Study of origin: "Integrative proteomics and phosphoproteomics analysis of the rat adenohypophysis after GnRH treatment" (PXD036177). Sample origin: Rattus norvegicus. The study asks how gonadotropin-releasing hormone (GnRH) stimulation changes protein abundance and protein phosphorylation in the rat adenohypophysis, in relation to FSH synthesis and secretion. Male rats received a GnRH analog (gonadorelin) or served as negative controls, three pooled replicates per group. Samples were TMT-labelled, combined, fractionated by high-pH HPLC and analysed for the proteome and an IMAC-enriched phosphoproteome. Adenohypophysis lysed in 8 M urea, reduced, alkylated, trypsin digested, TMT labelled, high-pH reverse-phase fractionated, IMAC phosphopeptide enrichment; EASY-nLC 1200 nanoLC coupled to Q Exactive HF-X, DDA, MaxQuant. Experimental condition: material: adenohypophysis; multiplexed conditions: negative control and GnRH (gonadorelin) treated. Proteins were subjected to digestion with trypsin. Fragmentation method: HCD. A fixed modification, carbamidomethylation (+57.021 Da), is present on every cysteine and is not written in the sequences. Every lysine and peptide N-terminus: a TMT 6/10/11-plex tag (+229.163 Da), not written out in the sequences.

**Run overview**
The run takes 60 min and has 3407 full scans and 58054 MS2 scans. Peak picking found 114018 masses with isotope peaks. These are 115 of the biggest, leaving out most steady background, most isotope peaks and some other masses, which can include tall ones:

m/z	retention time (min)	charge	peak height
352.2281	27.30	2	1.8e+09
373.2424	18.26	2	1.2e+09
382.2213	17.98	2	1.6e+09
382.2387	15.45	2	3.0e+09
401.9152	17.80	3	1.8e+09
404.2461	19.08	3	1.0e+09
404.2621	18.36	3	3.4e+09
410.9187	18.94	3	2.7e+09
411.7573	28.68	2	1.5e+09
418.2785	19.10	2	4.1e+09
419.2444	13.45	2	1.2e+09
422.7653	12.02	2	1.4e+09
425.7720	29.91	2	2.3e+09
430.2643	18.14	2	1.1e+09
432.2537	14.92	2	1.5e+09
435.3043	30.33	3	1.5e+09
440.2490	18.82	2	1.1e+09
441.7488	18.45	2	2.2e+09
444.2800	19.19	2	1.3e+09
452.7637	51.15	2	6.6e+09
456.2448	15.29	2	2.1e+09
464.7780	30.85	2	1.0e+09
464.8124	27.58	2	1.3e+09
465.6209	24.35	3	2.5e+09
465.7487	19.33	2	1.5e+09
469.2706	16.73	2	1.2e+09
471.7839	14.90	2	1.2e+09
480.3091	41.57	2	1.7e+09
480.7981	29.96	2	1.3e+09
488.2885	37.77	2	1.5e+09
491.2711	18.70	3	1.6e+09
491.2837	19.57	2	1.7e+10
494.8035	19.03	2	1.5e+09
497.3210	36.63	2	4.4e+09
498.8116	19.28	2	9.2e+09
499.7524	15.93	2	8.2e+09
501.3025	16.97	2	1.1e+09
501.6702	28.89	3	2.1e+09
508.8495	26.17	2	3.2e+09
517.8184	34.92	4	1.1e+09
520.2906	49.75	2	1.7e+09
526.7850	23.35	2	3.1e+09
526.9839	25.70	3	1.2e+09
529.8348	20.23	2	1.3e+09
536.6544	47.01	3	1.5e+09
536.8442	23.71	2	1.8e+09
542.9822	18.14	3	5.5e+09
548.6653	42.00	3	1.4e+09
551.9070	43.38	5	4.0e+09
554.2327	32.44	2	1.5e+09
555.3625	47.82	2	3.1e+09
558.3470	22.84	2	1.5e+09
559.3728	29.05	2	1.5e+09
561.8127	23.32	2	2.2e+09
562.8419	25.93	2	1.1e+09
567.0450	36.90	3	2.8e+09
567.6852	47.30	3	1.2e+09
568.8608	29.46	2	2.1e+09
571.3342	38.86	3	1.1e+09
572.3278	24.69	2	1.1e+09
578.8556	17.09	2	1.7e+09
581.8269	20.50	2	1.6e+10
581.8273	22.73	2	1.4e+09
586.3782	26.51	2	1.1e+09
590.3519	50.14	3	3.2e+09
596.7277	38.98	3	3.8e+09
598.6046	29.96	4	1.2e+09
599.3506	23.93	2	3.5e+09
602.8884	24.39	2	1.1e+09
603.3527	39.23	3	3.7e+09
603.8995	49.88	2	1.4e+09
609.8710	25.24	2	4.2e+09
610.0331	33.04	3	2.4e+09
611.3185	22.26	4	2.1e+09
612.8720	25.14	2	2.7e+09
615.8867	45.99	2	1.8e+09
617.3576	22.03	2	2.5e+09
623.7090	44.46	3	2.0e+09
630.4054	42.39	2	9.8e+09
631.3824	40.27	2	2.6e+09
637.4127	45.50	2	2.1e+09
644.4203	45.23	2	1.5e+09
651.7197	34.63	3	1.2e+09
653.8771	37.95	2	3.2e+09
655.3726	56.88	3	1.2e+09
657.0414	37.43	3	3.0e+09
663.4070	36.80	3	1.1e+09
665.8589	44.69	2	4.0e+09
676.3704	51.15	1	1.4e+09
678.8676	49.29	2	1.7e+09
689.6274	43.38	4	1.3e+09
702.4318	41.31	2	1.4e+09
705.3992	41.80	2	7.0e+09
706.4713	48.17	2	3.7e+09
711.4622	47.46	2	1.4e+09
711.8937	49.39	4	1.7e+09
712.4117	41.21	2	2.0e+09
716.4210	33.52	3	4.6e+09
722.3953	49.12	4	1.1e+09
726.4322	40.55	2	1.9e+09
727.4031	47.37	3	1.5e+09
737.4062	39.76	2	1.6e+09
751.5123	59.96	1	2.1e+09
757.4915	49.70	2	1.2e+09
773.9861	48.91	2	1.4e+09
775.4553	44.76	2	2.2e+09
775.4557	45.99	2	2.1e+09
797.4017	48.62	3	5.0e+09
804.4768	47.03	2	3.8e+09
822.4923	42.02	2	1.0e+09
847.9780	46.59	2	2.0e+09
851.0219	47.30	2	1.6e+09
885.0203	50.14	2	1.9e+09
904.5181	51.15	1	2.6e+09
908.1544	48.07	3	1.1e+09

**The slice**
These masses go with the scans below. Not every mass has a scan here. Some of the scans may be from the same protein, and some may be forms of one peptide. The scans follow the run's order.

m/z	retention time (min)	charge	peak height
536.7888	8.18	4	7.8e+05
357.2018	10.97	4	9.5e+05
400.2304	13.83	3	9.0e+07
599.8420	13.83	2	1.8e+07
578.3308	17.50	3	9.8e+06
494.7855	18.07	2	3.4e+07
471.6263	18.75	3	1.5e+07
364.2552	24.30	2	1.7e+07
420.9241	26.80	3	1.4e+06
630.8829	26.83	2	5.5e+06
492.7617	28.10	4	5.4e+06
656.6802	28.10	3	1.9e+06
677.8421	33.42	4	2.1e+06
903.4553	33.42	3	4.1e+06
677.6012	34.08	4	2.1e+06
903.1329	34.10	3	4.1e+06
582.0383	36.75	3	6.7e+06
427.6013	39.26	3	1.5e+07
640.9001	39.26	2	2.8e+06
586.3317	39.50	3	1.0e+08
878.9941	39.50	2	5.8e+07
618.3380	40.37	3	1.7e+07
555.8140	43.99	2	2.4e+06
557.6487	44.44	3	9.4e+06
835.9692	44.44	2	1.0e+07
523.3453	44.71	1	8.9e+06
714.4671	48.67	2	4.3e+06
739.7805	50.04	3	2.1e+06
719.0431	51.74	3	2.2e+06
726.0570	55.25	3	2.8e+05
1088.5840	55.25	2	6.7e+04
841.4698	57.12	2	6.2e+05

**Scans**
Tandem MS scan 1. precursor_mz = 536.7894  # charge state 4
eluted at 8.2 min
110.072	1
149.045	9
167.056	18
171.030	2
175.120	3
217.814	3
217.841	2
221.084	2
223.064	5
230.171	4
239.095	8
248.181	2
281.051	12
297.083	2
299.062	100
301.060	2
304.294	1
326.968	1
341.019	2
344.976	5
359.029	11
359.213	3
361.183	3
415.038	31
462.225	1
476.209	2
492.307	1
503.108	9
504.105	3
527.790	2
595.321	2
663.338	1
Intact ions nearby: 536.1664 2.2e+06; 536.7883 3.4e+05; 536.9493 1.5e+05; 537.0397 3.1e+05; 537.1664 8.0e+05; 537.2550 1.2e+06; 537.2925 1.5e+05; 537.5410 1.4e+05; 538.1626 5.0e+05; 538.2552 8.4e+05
Peptide call: none found

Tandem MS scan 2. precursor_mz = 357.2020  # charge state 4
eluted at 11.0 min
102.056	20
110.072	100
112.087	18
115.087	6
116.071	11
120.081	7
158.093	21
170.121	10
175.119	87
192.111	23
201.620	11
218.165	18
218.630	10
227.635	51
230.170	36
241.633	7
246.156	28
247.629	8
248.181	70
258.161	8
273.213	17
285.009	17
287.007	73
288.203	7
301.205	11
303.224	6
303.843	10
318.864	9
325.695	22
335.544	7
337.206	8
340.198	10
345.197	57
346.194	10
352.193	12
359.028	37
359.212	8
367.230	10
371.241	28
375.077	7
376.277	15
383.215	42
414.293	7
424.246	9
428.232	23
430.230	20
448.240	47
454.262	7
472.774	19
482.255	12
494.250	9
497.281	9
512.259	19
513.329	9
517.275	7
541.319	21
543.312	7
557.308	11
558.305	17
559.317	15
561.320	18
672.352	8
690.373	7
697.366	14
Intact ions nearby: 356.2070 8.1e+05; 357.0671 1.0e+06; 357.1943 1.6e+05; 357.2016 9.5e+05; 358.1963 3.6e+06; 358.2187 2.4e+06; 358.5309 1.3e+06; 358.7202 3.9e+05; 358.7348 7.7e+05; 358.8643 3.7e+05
Peptide call: not identified

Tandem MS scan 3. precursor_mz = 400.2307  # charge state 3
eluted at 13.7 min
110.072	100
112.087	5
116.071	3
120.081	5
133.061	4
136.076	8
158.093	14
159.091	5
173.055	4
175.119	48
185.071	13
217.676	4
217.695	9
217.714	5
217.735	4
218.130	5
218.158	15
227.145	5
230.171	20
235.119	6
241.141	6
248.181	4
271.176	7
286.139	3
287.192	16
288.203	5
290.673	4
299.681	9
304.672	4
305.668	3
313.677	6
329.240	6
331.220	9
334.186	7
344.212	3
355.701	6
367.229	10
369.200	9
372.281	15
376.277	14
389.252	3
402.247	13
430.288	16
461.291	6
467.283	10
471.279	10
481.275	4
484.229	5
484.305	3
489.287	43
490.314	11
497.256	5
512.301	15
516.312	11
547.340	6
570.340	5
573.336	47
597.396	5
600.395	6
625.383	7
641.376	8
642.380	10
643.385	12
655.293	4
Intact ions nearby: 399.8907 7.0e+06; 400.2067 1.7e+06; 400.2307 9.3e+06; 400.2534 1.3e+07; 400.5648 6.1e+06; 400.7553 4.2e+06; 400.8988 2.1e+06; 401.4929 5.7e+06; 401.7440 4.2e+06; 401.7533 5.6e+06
Peptide call: TASHGDLIR
Match probability: 99%
Source protein: Seizure 6-like protein 2 (Sez6l2, A6I9J3)
Peaks accounted for:
| m/z | ion |
|---|---|
| 110.072 | immonium H |
| 112.087 | immonium R-NH3 |
| 158.093 | y1-NH3 |
| 173.055 | GD internal |
| 175.119 | y1 |
| 230.171 | whole tag |
| 271.176 | y2-NH3 |
| 286.139 | GDL internal |
| 288.203 | y2 |
| 304.672 | b4-H2O++ |
| 313.677 | b4++ |
| 331.220 | b1 |
| 355.701 | y6++ |
| 461.291 | a3 |
| 471.279 | b3-H2O |
| 489.287 | b3 |
| 516.312 | y4 |
| 573.336 | y5 |

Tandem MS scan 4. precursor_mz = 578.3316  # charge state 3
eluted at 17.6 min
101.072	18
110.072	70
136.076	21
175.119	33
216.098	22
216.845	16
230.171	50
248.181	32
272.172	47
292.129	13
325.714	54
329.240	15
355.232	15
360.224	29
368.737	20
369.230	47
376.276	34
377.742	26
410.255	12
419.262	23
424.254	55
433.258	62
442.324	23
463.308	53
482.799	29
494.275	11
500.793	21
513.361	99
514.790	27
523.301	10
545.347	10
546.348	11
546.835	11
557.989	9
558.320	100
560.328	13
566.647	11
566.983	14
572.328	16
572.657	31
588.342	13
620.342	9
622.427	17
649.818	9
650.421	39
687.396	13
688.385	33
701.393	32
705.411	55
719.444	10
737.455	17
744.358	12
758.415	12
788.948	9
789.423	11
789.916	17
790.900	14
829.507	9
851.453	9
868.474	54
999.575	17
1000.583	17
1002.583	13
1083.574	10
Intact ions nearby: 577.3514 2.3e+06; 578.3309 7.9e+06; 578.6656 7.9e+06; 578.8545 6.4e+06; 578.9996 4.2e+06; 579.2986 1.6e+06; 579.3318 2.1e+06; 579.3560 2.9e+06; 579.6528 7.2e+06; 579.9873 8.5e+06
Peptide call: VIAHSQYQNSK
Match probability: 99%
Source protein: 5-formyltetrahydrofolate cyclo-ligase (Mthfs, A0ABK0LXC0)
Peaks accounted for:
| m/z | ion |
|---|---|
| 101.072 | immonium Q |
| 110.072 | immonium H |
| 136.076 | immonium Y |
| 216.098 | SQ internal |
| 230.171 | whole tag |
| 292.129 | QY internal |
| 325.714 | b4++ |
| 329.240 | b1 |
| 360.224 | b5-H2O++ |
| 369.230 | b5++ |
| 376.276 | y1 |
| 424.254 | b6-H2O++ |
| 433.258 | b6++ |
| 442.324 | b2 |
| 463.308 | y2 |
| 513.361 | b3 |
| 514.790 | b7++ |
| 560.328 | y3-NH3 |
| 572.328 | precursor-H2O+++ |
| 572.657 | precursor-NH3+++ |
| 622.427 | a4 |
| 650.421 | b4 |
| 687.396 | y4-H2O |
| 688.385 | y4-NH3 |
| 705.411 | y4 |
| 719.444 | b5-H2O |
| 737.455 | b5 |
| 851.453 | y5-NH3 |
| 868.474 | y5 |
| 1083.574 | y7 |

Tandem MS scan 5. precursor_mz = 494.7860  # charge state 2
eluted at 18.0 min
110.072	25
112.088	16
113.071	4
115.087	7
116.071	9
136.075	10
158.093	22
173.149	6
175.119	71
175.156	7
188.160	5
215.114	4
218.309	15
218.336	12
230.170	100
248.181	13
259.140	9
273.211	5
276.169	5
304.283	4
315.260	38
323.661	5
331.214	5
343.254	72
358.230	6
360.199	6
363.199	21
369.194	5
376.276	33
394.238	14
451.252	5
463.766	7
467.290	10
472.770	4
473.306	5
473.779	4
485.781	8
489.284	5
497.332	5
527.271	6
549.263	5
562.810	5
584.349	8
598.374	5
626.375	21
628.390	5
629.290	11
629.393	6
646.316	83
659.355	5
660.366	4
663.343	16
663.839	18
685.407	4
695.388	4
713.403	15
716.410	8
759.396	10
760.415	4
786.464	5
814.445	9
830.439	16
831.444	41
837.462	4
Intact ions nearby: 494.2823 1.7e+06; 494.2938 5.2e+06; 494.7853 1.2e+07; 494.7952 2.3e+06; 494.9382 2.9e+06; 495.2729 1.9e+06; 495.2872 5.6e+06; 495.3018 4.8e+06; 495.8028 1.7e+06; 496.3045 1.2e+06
Peptide call: LPGESTR
Match probability: 99%
Source protein: Short chain dehydrogenase/reductase family 39U, member 1 (Sdr39u1, A0A8I6AMY4)
Peaks accounted for:
| m/z | ion |
|---|---|
| 112.088 | immonium R-NH3 |
| 158.093 | y1-NH3 |
| 175.119 | y1 |
| 230.170 | whole tag |
| 259.140 | y2-NH3 |
| 276.169 | y2 |
| 315.260 | a1 |
| 323.661 | y6++ |
| 343.254 | b1 |
| 363.199 | y3 |
| 485.781 | precursor-H2O++ |
| 497.332 | b3 |
| 549.263 | y5 |
| 598.374 | a4 |
| 626.375 | b4 |
| 629.290 | y6-NH3 |
| 646.316 | y6 |
| 685.407 | a5 |
| 695.388 | b5-H2O |
| 713.403 | b5 |
| 814.445 | b6 |

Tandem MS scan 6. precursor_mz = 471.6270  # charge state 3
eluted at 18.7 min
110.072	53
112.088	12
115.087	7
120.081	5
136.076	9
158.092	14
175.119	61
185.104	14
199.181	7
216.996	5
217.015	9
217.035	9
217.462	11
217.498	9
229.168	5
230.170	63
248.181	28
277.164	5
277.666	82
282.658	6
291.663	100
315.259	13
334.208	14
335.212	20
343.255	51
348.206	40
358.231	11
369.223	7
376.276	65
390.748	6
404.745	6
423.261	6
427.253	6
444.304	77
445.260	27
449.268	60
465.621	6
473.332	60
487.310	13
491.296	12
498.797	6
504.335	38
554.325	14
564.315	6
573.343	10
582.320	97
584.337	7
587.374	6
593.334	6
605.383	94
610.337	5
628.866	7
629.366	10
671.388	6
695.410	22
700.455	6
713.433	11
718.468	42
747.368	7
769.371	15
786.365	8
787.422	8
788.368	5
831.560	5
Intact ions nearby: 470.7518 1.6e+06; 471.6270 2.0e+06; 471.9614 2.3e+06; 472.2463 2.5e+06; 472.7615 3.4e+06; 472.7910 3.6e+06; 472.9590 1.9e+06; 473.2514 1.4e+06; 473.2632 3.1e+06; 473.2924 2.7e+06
Peptide call: QSHLLTQK
Match probability: 99%
Source protein: 5-formyltetrahydrofolate cyclo-ligase (Mthfs, A0ABK0LXC0)
Peaks accounted for:
| m/z | ion |
|---|---|
| 110.072 | immonium H |
| 230.170 | whole tag |
| 282.658 | b3-H2O++ |
| 291.663 | b3++ |
| 348.206 | b4++ |
| 358.231 | b1 |
| 376.276 | y1 |
| 404.745 | b5++ |
| 427.253 | b2-H2O |
| 445.260 | b2 |
| 465.621 | precursor-H2O+++ |
| 487.310 | y2-NH3 |
| 504.335 | y2 |
| 554.325 | a3 |
| 564.315 | b3-H2O |
| 582.320 | b3 |
| 587.374 | y3-H2O |
| 605.383 | y3 |
| 695.410 | b4 |
| 700.455 | y4-H2O |
| 718.468 | y4 |
| 831.560 | y5 |

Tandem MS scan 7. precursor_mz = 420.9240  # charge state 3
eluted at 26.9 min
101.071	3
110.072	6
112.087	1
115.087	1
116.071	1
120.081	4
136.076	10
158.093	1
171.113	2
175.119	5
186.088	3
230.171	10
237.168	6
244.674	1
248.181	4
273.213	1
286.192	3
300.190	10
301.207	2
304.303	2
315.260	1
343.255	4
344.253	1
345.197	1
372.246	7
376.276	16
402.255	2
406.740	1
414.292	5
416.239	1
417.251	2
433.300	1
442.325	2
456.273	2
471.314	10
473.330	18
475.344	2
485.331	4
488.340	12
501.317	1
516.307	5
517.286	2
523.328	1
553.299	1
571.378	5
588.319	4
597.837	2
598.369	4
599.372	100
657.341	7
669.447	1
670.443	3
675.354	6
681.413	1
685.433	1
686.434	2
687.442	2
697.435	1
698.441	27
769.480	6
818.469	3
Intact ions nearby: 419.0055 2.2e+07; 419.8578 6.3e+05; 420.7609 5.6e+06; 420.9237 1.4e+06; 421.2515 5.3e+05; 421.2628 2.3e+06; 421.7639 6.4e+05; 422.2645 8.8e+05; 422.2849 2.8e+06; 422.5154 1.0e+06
Peptide call: DATASLPK
Match probability: 99%
Source protein: Pericentriolar material 1 (Pcm1, A0A8I5ZUW5)
Peaks accounted for:
| m/z | ion |
|---|---|
| 230.171 | whole tag |
| 237.168 | y2++ |
| 345.197 | b1 |
| 376.276 | y1 |
| 416.239 | b2 |
| 473.330 | y2 |
| 517.286 | b3 |
| 588.319 | b4 |
| 657.341 | b5-H2O |
| 675.354 | b5 |

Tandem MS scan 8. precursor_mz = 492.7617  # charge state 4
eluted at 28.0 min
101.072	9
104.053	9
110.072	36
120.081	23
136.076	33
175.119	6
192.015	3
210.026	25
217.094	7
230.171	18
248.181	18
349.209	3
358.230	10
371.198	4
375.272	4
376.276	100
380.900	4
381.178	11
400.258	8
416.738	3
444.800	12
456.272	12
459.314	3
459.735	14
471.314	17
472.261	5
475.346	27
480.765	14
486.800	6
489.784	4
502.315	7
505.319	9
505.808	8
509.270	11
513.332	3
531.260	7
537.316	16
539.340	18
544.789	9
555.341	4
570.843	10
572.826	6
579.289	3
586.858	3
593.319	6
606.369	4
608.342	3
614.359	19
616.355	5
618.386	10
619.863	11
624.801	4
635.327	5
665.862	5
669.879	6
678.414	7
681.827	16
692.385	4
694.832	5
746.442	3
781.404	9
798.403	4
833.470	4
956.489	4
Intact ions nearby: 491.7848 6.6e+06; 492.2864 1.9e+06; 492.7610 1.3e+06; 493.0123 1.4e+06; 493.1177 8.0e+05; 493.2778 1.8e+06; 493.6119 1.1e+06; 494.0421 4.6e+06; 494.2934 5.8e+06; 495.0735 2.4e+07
Peptide call: DADLHHVACNMVK
Match probability: 99%
Source protein: Similar to human chromosome 1 open reading frame 50 (C5h1orf50, D4A7G9)
Peaks accounted for:
| m/z | ion |
|---|---|
| 104.053 | immonium M |
| 110.072 | immonium H |
| 230.171 | whole tag |
| 376.276 | y1 |
| 459.735 | b6++ |
| 475.346 | y2 |
| 509.270 | b7++ |
| 531.260 | b3 |
| 544.789 | b8++ |
| 624.801 | b9++ |
| 681.827 | b10++ |
| 781.404 | b5 |

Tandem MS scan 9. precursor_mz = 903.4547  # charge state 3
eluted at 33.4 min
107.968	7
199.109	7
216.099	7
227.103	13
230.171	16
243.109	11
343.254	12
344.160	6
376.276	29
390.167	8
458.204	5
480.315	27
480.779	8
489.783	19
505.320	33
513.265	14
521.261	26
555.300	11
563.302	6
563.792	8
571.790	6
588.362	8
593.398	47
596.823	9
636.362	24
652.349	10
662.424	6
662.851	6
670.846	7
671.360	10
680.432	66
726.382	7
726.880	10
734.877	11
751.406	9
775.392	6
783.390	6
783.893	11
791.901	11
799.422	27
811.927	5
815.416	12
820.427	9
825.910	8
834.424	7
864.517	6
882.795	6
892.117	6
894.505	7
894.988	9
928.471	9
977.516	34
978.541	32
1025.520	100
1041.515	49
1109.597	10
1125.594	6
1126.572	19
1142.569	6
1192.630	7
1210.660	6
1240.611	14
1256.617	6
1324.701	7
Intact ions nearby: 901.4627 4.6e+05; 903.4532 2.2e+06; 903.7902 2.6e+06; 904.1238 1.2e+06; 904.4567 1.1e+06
Peptide call: LHISPSNM[+15.9949]TNQNTPEYMEK
Match probability: 80%
Other contenders: LHISPSNMTNQNTPEYM[+15.9949]EK (20%)
Source protein: a variant or close relative of Histone deacetylase 1 (Hdac1, Q4QQW4)
Peaks accounted for, assuming the first:
| m/z | ion |
|---|---|
| 199.109 | TP internal |
| 216.099 | TN internal |
| 227.103 | PE internal |
| 230.171 | whole tag |
| 243.109 | NQ internal |
| 343.254 | b1 |
| 344.160 | TNQ internal |
| 376.276 | y1 |
| 390.167 | PEY internal |
| 458.204 | TNQN internal |
| 480.315 | b2 |
| 480.779 | b7-H2O++ |
| 489.783 | b7++ |
| 505.320 | y2 |
| 513.265 | y6++ |
| 563.302 | b8++ |
| 563.792 | y7++ |
| 593.398 | b3 |
| 636.362 | y3 |
| 662.424 | b4-H2O |
| 670.846 | b10++ |
| 680.432 | b4 |
| 734.877 | b11++ |
| 783.390 | b12-NH3++ |
| 791.901 | b12++ |
| 799.422 | y4 |
| 864.517 | b6 |
| 928.471 | y5 |
| 1025.520 | y6 |
| 1125.594 | b8 |
| 1126.572 | y7 |
| 1240.611 | y8 |

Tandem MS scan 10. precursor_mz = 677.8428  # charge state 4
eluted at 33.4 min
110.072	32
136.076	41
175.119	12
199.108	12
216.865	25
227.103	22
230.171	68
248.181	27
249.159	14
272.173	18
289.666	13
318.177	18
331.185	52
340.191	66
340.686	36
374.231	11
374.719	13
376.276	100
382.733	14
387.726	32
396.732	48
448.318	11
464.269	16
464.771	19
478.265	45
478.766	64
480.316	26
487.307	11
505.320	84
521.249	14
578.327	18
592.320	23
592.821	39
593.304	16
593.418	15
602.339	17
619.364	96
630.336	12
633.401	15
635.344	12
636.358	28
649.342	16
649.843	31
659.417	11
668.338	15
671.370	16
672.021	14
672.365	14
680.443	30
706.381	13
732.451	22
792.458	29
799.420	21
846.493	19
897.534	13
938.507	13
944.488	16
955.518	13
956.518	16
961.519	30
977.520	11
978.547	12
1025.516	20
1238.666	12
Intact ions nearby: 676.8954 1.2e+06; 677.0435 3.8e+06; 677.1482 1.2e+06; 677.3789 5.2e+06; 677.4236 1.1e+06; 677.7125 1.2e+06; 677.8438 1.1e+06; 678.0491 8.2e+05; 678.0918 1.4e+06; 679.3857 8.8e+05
Peptide call: LHISPSNM[+15.9949]TNQNTPEYMEK
Match probability: 90%
Source protein: a variant or close relative of Histone deacetylase 1 (Hdac1, Q4QQW4)
Peaks accounted for:
| m/z | ion |
|---|---|
| 110.072 | immonium H |
| 136.076 | immonium Y |
| 230.171 | whole tag |
| 376.276 | y1 |
| 480.316 | b2 |
| 487.307 | y2-H2O |
| 505.320 | y2 |
| 636.358 | y3 |
| 799.420 | y4 |
| 846.493 | b6-H2O |
| 961.519 | b7-NH3 |
| 978.547 | b7 |
| 1025.516 | y6 |

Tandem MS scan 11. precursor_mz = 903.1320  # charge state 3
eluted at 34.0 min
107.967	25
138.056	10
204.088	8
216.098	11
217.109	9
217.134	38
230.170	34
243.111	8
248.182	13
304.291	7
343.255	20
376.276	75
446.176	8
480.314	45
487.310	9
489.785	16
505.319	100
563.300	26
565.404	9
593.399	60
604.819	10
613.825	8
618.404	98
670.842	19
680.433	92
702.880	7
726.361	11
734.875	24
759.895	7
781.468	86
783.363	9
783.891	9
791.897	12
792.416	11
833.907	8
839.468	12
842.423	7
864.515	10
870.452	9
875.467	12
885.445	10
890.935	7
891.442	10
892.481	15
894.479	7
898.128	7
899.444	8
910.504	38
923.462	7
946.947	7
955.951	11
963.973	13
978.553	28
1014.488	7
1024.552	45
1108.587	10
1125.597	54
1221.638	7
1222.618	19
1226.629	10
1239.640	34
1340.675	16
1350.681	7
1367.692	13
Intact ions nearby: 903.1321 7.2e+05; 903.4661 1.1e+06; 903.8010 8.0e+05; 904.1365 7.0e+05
Peptide call: LHISPSNM[+15.9949]TNQNTNEYLEK
Match probability: 99%
Source protein: Histone deacetylase 1 (Hdac1, Q4QQW4)
Peaks accounted for:
| m/z | ion |
|---|---|
| 216.098 | TN internal |
| 230.170 | whole tag |
| 243.111 | NQ internal |
| 343.255 | b1 |
| 376.276 | y1 |
| 480.314 | b2 |
| 487.310 | y2-H2O |
| 489.785 | b7++ |
| 505.319 | y2 |
| 563.300 | b8++ |
| 565.404 | a3 |
| 593.399 | b3 |
| 604.819 | b9-H2O++ |
| 613.825 | b9++ |
| 618.404 | y3 |
| 670.842 | b10++ |
| 680.433 | b4 |
| 726.361 | b11-NH3++ |
| 734.875 | b11++ |
| 781.468 | y4 |
| 791.897 | b12++ |
| 833.907 | b13-NH3++ |
| 842.423 | b13++ |
| 864.515 | b6 |
| 890.935 | b14-NH3++ |
| 891.442 | b14-NH3++ 13C |
| 899.444 | b14++ |
| 910.504 | y5 |
| 963.973 | b15++ |
| 978.553 | b7 |
| 1014.488 | y15++ |
| 1024.552 | y6 |
| 1125.597 | b8 |
| 1221.638 | y8-H2O |
| 1222.618 | y8-NH3 |
| 1239.640 | y8 |
| 1340.675 | b10 |
| 1350.681 | y9-NH3 |
| 1367.692 | y9 |

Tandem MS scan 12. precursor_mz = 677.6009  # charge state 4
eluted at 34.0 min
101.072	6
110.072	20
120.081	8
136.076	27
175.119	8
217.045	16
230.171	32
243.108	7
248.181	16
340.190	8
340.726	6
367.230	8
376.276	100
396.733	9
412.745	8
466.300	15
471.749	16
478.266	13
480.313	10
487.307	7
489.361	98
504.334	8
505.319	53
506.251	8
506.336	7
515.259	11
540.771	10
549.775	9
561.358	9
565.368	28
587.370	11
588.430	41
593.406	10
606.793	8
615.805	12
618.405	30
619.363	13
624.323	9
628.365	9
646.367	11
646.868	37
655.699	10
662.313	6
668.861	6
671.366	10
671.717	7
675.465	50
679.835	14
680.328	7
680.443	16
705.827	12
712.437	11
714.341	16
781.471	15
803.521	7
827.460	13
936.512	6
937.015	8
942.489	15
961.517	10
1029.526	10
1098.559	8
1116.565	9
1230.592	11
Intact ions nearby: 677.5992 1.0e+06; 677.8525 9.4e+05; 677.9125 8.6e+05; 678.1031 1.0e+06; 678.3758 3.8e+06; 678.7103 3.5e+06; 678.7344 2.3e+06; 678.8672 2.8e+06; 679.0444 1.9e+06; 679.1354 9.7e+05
Same neutral mass as scan 11, at another charge and at about the same time. Shared peaks include that scan's b2, b3, y1, y2, y3 and y4.
Peptide call: LHISPSNM[+15.9949]TNQNTNEYLEK
Match probability: 90%
Source protein: Histone deacetylase 1 (Hdac1, Q4QQW4)
Peaks accounted for:
| m/z | ion |
|---|---|
| 101.072 | immonium Q |
| 110.072 | immonium H |
| 136.076 | immonium Y |
| 230.171 | whole tag |
| 376.276 | y1 |
| 480.313 | b2 |
| 487.307 | y2-H2O |
| 505.319 | y2 |
| 593.406 | b3 |
| 618.405 | y3 |
| 781.471 | y4 |
| 961.517 | b7-NH3 |

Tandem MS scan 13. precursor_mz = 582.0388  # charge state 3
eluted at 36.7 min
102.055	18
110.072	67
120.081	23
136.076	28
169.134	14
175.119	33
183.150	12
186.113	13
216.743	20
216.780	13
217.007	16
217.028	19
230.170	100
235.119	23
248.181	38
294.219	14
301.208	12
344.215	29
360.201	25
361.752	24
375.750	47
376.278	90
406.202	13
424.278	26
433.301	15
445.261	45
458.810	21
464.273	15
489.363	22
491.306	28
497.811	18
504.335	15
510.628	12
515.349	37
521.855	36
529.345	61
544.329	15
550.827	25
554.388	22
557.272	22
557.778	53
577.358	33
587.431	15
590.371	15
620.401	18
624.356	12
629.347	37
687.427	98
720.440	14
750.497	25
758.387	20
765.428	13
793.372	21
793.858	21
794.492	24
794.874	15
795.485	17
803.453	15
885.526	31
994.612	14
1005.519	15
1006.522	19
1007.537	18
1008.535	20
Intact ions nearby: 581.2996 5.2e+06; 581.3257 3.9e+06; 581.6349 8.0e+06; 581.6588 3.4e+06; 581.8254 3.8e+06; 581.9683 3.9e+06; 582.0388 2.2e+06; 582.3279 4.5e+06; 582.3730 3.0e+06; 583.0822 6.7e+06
Peptide call: KYPPLPVDK
Match probability: 99%
Source protein: Receptor-type tyrosine-protein phosphatase alpha (Ptpra, Q03348)
Peaks accounted for:
| m/z | ion |
|---|---|
| 136.076 | immonium Y |
| 230.170 | whole tag |
| 294.219 | b1++ |
| 344.215 | y4++ |
| 375.750 | b2++ |
| 376.278 | y1 |
| 424.278 | b3++ |
| 491.306 | y2 |
| 497.811 | y7++ |
| 529.345 | b5++ |
| 587.431 | b1 |
| 590.371 | y3 |
| 687.427 | y4 |
| 750.497 | b2 |
| 994.612 | y7 |

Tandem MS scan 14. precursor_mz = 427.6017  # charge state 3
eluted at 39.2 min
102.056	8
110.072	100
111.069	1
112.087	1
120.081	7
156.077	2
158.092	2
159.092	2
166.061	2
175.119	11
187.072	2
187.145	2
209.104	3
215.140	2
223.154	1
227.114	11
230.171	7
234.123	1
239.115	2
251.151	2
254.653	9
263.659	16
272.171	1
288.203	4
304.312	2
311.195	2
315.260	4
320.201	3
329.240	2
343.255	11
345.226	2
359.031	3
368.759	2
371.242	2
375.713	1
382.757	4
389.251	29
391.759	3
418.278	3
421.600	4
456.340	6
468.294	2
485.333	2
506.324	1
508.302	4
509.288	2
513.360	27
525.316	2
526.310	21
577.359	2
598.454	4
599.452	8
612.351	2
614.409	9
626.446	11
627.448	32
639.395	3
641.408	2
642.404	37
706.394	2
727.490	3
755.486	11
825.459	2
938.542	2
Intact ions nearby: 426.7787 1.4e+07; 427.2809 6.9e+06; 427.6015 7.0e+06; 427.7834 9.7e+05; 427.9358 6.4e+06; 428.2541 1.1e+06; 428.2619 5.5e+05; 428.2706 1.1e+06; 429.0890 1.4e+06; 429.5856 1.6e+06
Peptide call: LLGELHTLR
Match probability: 99%
Source protein: Pericentriolar material 1 (Pcm1, A0A8I5ZUW5)
Peaks accounted for:
| m/z | ion |
|---|---|
| 102.056 | immonium E |
| 110.072 | immonium H |
| 112.087 | immonium R-NH3 |
| 158.092 | y1-NH3 |
| 175.119 | y1 |
| 187.072 | GE internal |
| 187.145 | TL-CO internal |
| 215.140 | TL internal |
| 223.154 | LH-CO internal |
| 230.171 | whole tag |
| 239.115 | HT internal |
| 251.151 | LH internal |
| 254.653 | y4-H2O++ |
| 263.659 | y4++ |
| 288.203 | y2 |
| 311.195 | y5-H2O++ |
| 315.260 | a1 |
| 320.201 | y5++ |
| 343.255 | b1 |
| 371.242 | y3-H2O |
| 375.713 | y6-H2O++ |
| 389.251 | y3 |
| 421.600 | precursor-H2O+++ |
| 456.340 | b2 |
| 508.302 | y4-H2O |
| 509.288 | y4-NH3 |
| 513.360 | b3 |
| 526.310 | y4 |
| 614.409 | a4 |
| 639.395 | y5 |
| 642.404 | b4 |
| 727.490 | a5 |
| 755.486 | b5 |
| 825.459 | y7 |
| 938.542 | y8 |

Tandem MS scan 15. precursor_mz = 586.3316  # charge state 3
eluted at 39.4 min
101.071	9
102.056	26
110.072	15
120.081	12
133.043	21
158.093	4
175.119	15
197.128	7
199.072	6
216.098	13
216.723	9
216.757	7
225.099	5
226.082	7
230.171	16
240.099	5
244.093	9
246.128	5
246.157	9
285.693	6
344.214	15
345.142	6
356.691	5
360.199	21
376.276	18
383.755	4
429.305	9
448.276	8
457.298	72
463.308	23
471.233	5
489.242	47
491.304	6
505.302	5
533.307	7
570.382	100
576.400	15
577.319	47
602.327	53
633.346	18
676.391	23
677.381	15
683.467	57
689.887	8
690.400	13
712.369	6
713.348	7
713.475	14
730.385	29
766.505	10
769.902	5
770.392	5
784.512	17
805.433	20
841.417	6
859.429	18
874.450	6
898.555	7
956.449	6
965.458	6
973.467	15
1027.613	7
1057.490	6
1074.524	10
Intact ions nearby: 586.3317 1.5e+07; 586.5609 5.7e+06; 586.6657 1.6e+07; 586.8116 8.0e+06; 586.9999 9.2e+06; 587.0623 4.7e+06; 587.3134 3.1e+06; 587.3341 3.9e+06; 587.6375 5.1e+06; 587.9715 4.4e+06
Peptide call: NILLTNEQLENAR
Match probability: 99%
Source protein: Sideroflexin-1 (Sfxn1, Q63965)
Peaks accounted for:
| m/z | ion |
|---|---|
| 101.071 | immonium Q |
| 102.056 | immonium E |
| 158.093 | y1-NH3 |
| 175.119 | y1 |
| 216.098 | TN internal |
| 226.082 | NE-H2O internal |
| 230.171 | whole tag |
| 244.093 | NE internal |
| 246.157 | y2 |
| 344.214 | b1 |
| 345.142 | TNE internal |
| 356.691 | y6-H2O++ |
| 360.199 | y3 |
| 429.305 | a2 |
| 457.298 | b2 |
| 471.233 | y4-H2O |
| 489.242 | y4 |
| 570.382 | b3 |
| 602.327 | y5 |
| 683.467 | b4 |
| 712.369 | y6-H2O |
| 730.385 | y6 |
| 766.505 | b5-H2O |
| 784.512 | b5 |
| 841.417 | y7-H2O |
| 859.429 | y7 |
| 898.555 | b6 |
| 956.449 | y8-NH3 |
| 973.467 | y8 |
| 1057.490 | y9-NH3 |
| 1074.524 | y9 |
Likely co-fragmented peptide: FAEVECLAESHQHLSK, charge 4, m/z 586.56; its peaks: y1 376.276, b2 448.276, y2 463.308, b3 577.319, b4 676.391, b5 805.433, b6 965.458

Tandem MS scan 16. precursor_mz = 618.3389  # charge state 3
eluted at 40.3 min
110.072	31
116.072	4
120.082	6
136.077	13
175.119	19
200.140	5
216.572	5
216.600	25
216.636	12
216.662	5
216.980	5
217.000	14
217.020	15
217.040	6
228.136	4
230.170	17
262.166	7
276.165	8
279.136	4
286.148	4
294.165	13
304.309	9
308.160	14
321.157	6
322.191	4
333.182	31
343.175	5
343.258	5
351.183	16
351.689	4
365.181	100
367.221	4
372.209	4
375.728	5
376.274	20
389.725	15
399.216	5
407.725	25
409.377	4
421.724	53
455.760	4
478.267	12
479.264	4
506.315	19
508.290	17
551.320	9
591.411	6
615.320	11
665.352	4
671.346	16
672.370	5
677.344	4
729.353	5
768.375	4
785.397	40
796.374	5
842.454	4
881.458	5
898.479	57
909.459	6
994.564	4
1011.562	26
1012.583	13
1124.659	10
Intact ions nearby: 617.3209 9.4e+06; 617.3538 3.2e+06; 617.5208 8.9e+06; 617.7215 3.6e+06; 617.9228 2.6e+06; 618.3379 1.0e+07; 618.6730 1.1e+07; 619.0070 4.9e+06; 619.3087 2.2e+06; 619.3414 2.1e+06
Peptide call: M[+15.9949]THNLLLNYGLYR
Match probability: 99%
Source protein: Histone deacetylase 1 (Hdac1, Q4QQW4)
Peaks accounted for:
| m/z | ion |
|---|---|
| 110.072 | immonium H |
| 136.077 | immonium Y |
| 175.119 | y1 |
| 200.140 | NL-CO internal |
| 228.136 | NL internal |
| 230.170 | whole tag |
| 308.160 | b3++ |
| 321.157 | y2-NH3 |
| 365.181 | b4++ |
| 421.724 | b5++ |
| 478.267 | b6++ |
| 508.290 | y4 |
| 615.320 | b3 |
| 671.346 | y5 |
| 729.353 | b4 |
| 768.375 | y6-NH3 |
| 785.397 | y6 |
| 881.458 | y7-NH3 |
| 898.479 | y7 |
| 1011.562 | y8 |
| 1124.659 | y9 |

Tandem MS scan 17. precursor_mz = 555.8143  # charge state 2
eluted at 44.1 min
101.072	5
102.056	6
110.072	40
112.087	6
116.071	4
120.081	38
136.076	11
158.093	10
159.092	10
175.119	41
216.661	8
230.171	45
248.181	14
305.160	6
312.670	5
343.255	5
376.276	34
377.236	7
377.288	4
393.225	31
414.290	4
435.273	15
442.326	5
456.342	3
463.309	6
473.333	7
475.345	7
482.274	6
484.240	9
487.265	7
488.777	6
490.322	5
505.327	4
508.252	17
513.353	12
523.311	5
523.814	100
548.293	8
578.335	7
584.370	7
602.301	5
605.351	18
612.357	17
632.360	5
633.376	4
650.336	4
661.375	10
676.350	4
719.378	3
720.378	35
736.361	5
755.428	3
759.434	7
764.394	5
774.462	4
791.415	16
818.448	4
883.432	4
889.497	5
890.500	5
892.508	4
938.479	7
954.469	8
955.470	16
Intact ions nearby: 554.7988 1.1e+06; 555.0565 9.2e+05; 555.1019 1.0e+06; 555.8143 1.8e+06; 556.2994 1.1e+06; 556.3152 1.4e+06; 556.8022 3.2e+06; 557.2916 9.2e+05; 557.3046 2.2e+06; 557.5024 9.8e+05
Peptide call: M[+15.9949]LADFLR
Match probability: 80%
Source protein: Regulation of nuclear pre-mRNA domain-containing protein 1A (RGD1307374_predicted, A6J2K6), if the peptide is right
Peaks accounted for:
| m/z | ion |
|---|---|
| 112.087 | immonium R-NH3 |
| 120.081 | immonium F |
| 158.093 | y1-NH3 |
| 175.119 | y1 |
| 230.171 | whole tag |
| 435.273 | y3 |
| 523.814 | precursor-CH4SO++ |
| 612.357 | b4-CH4SO |
| 676.350 | b4 |
Likely co-fragmented peptide: FLDDAFR, charge 2, m/z 556.80; its peaks: y3 393.225, b2 490.322, y4 508.252, b3 605.351, b4 720.378, y6 736.361, b5 791.415, b6 938.479

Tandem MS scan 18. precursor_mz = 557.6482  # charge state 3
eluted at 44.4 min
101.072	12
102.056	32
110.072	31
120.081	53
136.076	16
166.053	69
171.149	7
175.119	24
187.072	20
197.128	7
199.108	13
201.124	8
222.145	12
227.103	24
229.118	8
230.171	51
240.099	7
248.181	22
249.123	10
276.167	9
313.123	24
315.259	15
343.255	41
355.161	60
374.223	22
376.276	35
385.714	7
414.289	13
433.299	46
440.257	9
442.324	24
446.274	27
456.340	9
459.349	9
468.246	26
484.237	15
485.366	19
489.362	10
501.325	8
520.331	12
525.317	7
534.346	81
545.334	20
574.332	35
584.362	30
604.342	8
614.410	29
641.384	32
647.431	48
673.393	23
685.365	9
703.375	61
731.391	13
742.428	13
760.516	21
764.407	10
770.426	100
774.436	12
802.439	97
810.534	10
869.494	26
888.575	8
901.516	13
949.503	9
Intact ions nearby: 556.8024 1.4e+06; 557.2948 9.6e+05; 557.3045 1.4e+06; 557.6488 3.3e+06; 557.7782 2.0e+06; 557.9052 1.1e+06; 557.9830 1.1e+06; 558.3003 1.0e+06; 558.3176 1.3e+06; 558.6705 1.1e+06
Peptide call: GSPLGEVVEQGLTR
Match probability: 99%
Source protein: Small ribosomal subunit protein mS29 (Dap3, A0A0G2K264)
Peaks accounted for:
| m/z | ion |
|---|---|
| 101.072 | immonium Q |
| 102.056 | immonium E |
| 175.119 | y1 |
| 230.171 | whole tag |
| 276.167 | y2 |
| 374.223 | b2 |
| 446.274 | y4 |
| 574.332 | y5 |
| 584.362 | b4 |
| 641.384 | b5 |
| 685.365 | y6-H2O |
| 703.375 | y6 |
| 742.428 | a6 |
| 770.426 | b6 |
| 802.439 | y7 |
| 869.494 | b7 |
| 901.516 | y8 |

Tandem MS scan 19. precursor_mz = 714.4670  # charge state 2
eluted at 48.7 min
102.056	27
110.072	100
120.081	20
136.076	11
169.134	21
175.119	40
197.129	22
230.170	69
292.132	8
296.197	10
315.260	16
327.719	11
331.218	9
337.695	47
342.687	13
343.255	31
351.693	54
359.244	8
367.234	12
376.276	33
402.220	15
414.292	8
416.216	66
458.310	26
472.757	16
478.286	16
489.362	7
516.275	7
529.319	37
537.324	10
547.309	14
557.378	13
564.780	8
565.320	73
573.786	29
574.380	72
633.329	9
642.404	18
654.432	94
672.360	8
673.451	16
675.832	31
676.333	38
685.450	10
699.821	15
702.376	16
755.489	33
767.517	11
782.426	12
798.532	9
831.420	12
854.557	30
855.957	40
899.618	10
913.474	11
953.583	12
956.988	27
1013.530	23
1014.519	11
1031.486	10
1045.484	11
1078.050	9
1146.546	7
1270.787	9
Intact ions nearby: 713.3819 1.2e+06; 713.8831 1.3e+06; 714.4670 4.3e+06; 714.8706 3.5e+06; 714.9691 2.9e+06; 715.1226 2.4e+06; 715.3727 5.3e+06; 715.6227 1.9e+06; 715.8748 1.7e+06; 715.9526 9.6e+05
Peptide call: LADLLVPTK
Match probability: 99%
Source protein: Glutathione S-transferase LANCL1 (Lancl1, Q9QX69)
Peaks accounted for:
| m/z | ion |
|---|---|
| 230.170 | whole tag |
| 315.260 | a1 |
| 343.255 | b1 |
| 376.276 | y1 |
| 414.292 | b2 |
| 529.319 | b3 |
| 574.380 | y3 |
| 642.404 | b4 |
| 673.451 | y4 |
| 755.489 | b5 |
| 854.557 | b6 |
| 899.618 | y6 |

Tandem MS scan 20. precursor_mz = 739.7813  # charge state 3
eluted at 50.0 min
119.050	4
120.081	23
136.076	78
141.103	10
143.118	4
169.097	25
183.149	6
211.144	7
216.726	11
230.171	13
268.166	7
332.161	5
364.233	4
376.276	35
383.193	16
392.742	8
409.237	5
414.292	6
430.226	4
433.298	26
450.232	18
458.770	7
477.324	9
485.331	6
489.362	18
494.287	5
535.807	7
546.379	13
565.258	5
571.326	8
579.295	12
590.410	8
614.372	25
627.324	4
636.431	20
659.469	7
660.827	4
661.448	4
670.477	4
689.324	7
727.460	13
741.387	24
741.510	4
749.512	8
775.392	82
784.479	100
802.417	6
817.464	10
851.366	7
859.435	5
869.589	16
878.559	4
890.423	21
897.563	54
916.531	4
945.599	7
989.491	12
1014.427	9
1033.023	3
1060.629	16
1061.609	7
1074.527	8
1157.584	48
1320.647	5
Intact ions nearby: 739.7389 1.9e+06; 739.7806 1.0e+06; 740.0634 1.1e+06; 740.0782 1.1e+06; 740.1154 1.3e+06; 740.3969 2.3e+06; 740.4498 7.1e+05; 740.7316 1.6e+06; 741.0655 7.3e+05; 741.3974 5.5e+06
Peptide call: VSATTGAVATALGLNALTK
Match probability: 90%
Source protein: Sideroflexin-1 (Sfxn1, Q63965)
Peaks accounted for:
| m/z | ion |
|---|---|
| 230.171 | whole tag |
| 376.276 | y1 |
| 477.324 | y2 |
| 590.410 | y3 |
| 661.448 | y4 |
| 727.460 | y13-H2O++ |
| 817.464 | b7 |
| 916.531 | b8 |
| 945.599 | y7 |

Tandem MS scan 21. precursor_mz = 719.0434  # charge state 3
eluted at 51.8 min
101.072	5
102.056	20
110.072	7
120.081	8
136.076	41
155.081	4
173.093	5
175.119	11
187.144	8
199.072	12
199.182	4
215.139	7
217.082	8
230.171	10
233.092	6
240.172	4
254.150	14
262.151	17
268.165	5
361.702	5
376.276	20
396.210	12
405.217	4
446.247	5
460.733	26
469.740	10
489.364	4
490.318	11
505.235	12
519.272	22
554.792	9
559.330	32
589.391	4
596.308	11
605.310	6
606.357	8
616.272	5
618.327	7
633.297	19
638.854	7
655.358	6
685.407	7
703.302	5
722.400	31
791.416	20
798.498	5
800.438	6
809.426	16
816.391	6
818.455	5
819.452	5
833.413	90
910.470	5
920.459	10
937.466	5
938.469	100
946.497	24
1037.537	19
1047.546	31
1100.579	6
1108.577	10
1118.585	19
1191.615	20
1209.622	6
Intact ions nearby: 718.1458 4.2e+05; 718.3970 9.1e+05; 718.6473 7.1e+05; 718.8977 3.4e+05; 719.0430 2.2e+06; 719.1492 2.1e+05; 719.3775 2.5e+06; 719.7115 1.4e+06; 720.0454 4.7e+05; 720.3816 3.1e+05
Peptide call: DTIYSEVATLISQNESR
Match probability: 99%
Source protein: Pericentriolar material 1 (Pcm1, A0A8I5ZUW5)
Peaks accounted for:
| m/z | ion |
|---|---|
| 101.072 | immonium Q |
| 102.056 | immonium E |
| 136.076 | immonium Y |
| 155.081 | AT-H2O internal |
| 173.093 | AT internal |
| 175.119 | y1 |
| 187.144 | TI-CO internal |
| 199.072 | SE-H2O internal |
| 215.139 | TI internal |
| 217.082 | SE internal |
| 230.171 | whole tag |
| 262.151 | y2 |
| 446.247 | b2 |
| 505.235 | y4 |
| 559.330 | b3 |
| 616.272 | y5-NH3 |
| 633.297 | y5 |
| 703.302 | y6-NH3 |
| 722.400 | b4 |
| 791.416 | b5-H2O |
| 809.426 | b5 |
| 816.391 | y7-NH3 |
| 833.413 | y7 |
| 910.470 | a6 |
| 920.459 | b6-H2O |
| 938.469 | b6 |
| 946.497 | y8 |
| 1037.537 | b7 |
| 1047.546 | y9 |
| 1100.579 | y10-H2O |
| 1108.577 | b8 |
| 1118.585 | y10 |
| 1191.615 | b9-H2O |
| 1209.622 | b9 |

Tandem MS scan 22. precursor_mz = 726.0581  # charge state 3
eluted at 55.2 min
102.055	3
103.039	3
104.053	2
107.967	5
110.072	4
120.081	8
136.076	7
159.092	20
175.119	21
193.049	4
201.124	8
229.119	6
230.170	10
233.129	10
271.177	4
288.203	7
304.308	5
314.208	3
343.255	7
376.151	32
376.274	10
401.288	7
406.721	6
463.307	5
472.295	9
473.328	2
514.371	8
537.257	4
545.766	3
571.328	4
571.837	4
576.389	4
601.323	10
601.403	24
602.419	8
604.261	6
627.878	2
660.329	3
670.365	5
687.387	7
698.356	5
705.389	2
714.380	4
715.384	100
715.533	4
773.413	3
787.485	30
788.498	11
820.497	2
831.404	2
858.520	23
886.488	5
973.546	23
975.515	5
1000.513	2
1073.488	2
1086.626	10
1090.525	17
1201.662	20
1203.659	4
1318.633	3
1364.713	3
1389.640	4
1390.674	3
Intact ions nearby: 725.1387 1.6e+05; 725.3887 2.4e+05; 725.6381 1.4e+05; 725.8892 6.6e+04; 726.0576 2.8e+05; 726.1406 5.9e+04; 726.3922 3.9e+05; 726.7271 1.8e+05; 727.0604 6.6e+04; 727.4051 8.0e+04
Peptide call: LEENPYDLDAWSILIR
Match probability: 99%
Source protein: Cleavage stimulation factor subunit 3 (Cstf3, F1M4W7)
Peaks accounted for:
| m/z | ion |
|---|---|
| 102.055 | immonium E |
| 136.076 | immonium Y |
| 159.092 | immonium W |
| 175.119 | y1 |
| 201.124 | SI internal |
| 229.119 | DL internal |
| 230.170 | whole tag |
| 271.177 | y2-NH3 |
| 288.203 | y2 |
| 314.208 | SIL internal |
| 343.255 | b1 |
| 376.151 | PYD internal |
| 401.288 | y3 |
| 472.295 | b2 |
| 514.371 | y4 |
| 601.323 | y10++ |
| 601.403 | y5 |
| 604.261 | PYDLD internal |
| 687.387 | a4 |
| 698.356 | b4-NH3 |
| 715.384 | b4 |
| 787.485 | y6 |
| 858.520 | y7 |
| 973.546 | y8 |
| 975.515 | b6 |
| 1073.488 | b7-NH3 |
| 1086.626 | y9 |
| 1090.525 | b7 |
| 1201.662 | y10 |
| 1318.633 | b9 |
| 1364.713 | y11 |

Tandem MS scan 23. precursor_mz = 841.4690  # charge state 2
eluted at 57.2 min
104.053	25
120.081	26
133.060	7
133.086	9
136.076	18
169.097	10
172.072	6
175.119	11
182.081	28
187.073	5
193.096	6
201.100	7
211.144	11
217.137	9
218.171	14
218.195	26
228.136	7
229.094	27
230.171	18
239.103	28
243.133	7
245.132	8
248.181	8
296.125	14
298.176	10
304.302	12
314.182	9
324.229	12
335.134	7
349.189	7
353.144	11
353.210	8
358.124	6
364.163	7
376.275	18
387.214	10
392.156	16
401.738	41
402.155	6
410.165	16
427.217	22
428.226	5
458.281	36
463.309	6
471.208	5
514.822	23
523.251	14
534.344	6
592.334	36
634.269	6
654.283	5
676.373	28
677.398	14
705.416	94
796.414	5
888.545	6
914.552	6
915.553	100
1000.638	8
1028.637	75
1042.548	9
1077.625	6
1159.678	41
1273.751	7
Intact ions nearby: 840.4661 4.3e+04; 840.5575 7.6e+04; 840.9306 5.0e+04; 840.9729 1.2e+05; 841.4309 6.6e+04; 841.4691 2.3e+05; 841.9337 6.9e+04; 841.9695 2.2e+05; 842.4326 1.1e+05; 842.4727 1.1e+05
Peptide call: TFNLPLLMLGGGGY
Match probability: 99%
Source protein: a variant or close relative of Histone deacetylase 1 (Hdac1, Q4QQW4)
Peaks accounted for:
| m/z | ion |
|---|---|
| 104.053 | immonium M |
| 120.081 | immonium F |
| 136.076 | immonium Y |
| 172.072 | GGG internal |
| 182.081 | y1 |
| 211.144 | LP internal |
| 217.137 | LM-CO internal |
| 228.136 | NL internal |
| 229.094 | GGGG internal |
| 230.171 | whole tag |
| 239.103 | y2 |
| 245.132 | LM internal |
| 296.125 | y3 |
| 324.229 | LPL internal |
| 335.134 | y4-H2O |
| 353.144 | y4 |
| 410.165 | y5 |
| 523.251 | y6 |
| 592.334 | b3 |
| 654.283 | y7 |
| 705.416 | b4 |
| 915.553 | b6 |
| 1000.638 | a7 |
| 1028.637 | b7 |
| 1159.678 | b8 |

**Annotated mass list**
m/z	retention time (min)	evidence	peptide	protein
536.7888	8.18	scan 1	unknown	-
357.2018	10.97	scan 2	unknown	-
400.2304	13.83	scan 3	TASHGDLIR	Sez6l2
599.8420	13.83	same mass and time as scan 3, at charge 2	TASHGDLIR	Sez6l2
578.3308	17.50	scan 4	VIAHSQYQNSK	Mthfs
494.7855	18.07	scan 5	LPGESTR	Sdr39u1
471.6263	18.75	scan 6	QSHLLTQK	Mthfs
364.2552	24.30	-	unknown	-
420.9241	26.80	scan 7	DATASLPK	Pcm1
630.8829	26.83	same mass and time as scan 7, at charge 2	DATASLPK	Pcm1
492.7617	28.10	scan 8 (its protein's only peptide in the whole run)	DADLHHVACNMVK	C5h1orf50 (rests on one peptide)
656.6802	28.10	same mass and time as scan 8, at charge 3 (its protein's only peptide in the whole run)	DADLHHVACNMVK	C5h1orf50 (rests on one peptide)
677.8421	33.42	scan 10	LHISPSNM[+15.9949]TNQNTPEYMEK	a variant or close relative of Hdac1
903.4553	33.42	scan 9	LHISPSNM[+15.9949]TNQNTPEYMEK (site uncertain)	a variant or close relative of Hdac1
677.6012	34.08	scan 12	LHISPSNM[+15.9949]TNQNTNEYLEK	Hdac1
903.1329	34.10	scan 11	LHISPSNM[+15.9949]TNQNTNEYLEK	Hdac1
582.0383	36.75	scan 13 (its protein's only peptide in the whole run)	KYPPLPVDK	Ptpra (rests on one peptide)
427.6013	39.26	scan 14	LLGELHTLR	Pcm1
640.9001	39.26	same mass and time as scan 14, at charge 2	LLGELHTLR	Pcm1
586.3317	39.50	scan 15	NILLTNEQLENAR	Sfxn1
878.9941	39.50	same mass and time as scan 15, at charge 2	NILLTNEQLENAR	Sfxn1
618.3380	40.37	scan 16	M[+15.9949]THNLLLNYGLYR	Hdac1
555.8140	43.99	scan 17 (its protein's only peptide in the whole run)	M[+15.9949]LADFLR (uncertain)	Regulation of nuclear pre-mRNA domain-containing protein 1A (A6J2K6), if the peptide is right (rests on one peptide)
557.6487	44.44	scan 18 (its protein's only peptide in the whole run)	GSPLGEVVEQGLTR	Dap3 (rests on one peptide)
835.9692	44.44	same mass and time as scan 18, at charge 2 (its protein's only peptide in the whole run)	GSPLGEVVEQGLTR	Dap3 (rests on one peptide)
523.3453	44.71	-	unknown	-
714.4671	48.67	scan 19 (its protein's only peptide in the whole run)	LADLLVPTK	Lancl1 (rests on one peptide)
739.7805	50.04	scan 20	VSATTGAVATALGLNALTK	Sfxn1
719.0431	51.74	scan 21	DTIYSEVATLISQNESR	Pcm1
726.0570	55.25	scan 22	LEENPYDLDAWSILIR	Cstf3
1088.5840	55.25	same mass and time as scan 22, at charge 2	LEENPYDLDAWSILIR	Cstf3
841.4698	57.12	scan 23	TFNLPLLMLGGGGY	a variant or close relative of Hdac1

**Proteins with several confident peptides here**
- Scans 4 and 6: 2 peptides of 5-formyltetrahydrofolate cyclo-ligase (Mthfs, A0ABK0LXC0). These scans cover residues 32-50 of its 271 residues.
- Scans 7, 14 and 21: 3 peptides of Pericentriolar material 1 (Pcm1, A0A8I5ZUW5). These scans cover residues 155-162, 515-523 and 1482-1498 of its 2128 residues.
- Scans 9, 10, 11, 12, 16 and 23: 4 peptides of Histone deacetylase 1 (Hdac1, Q4QQW4) or of its close relatives.
- Scans 15 and 20: 2 peptides of Sideroflexin-1 (Sfxn1, Q63965). These scans cover residues 36-48 and 152-170 of its 322 residues.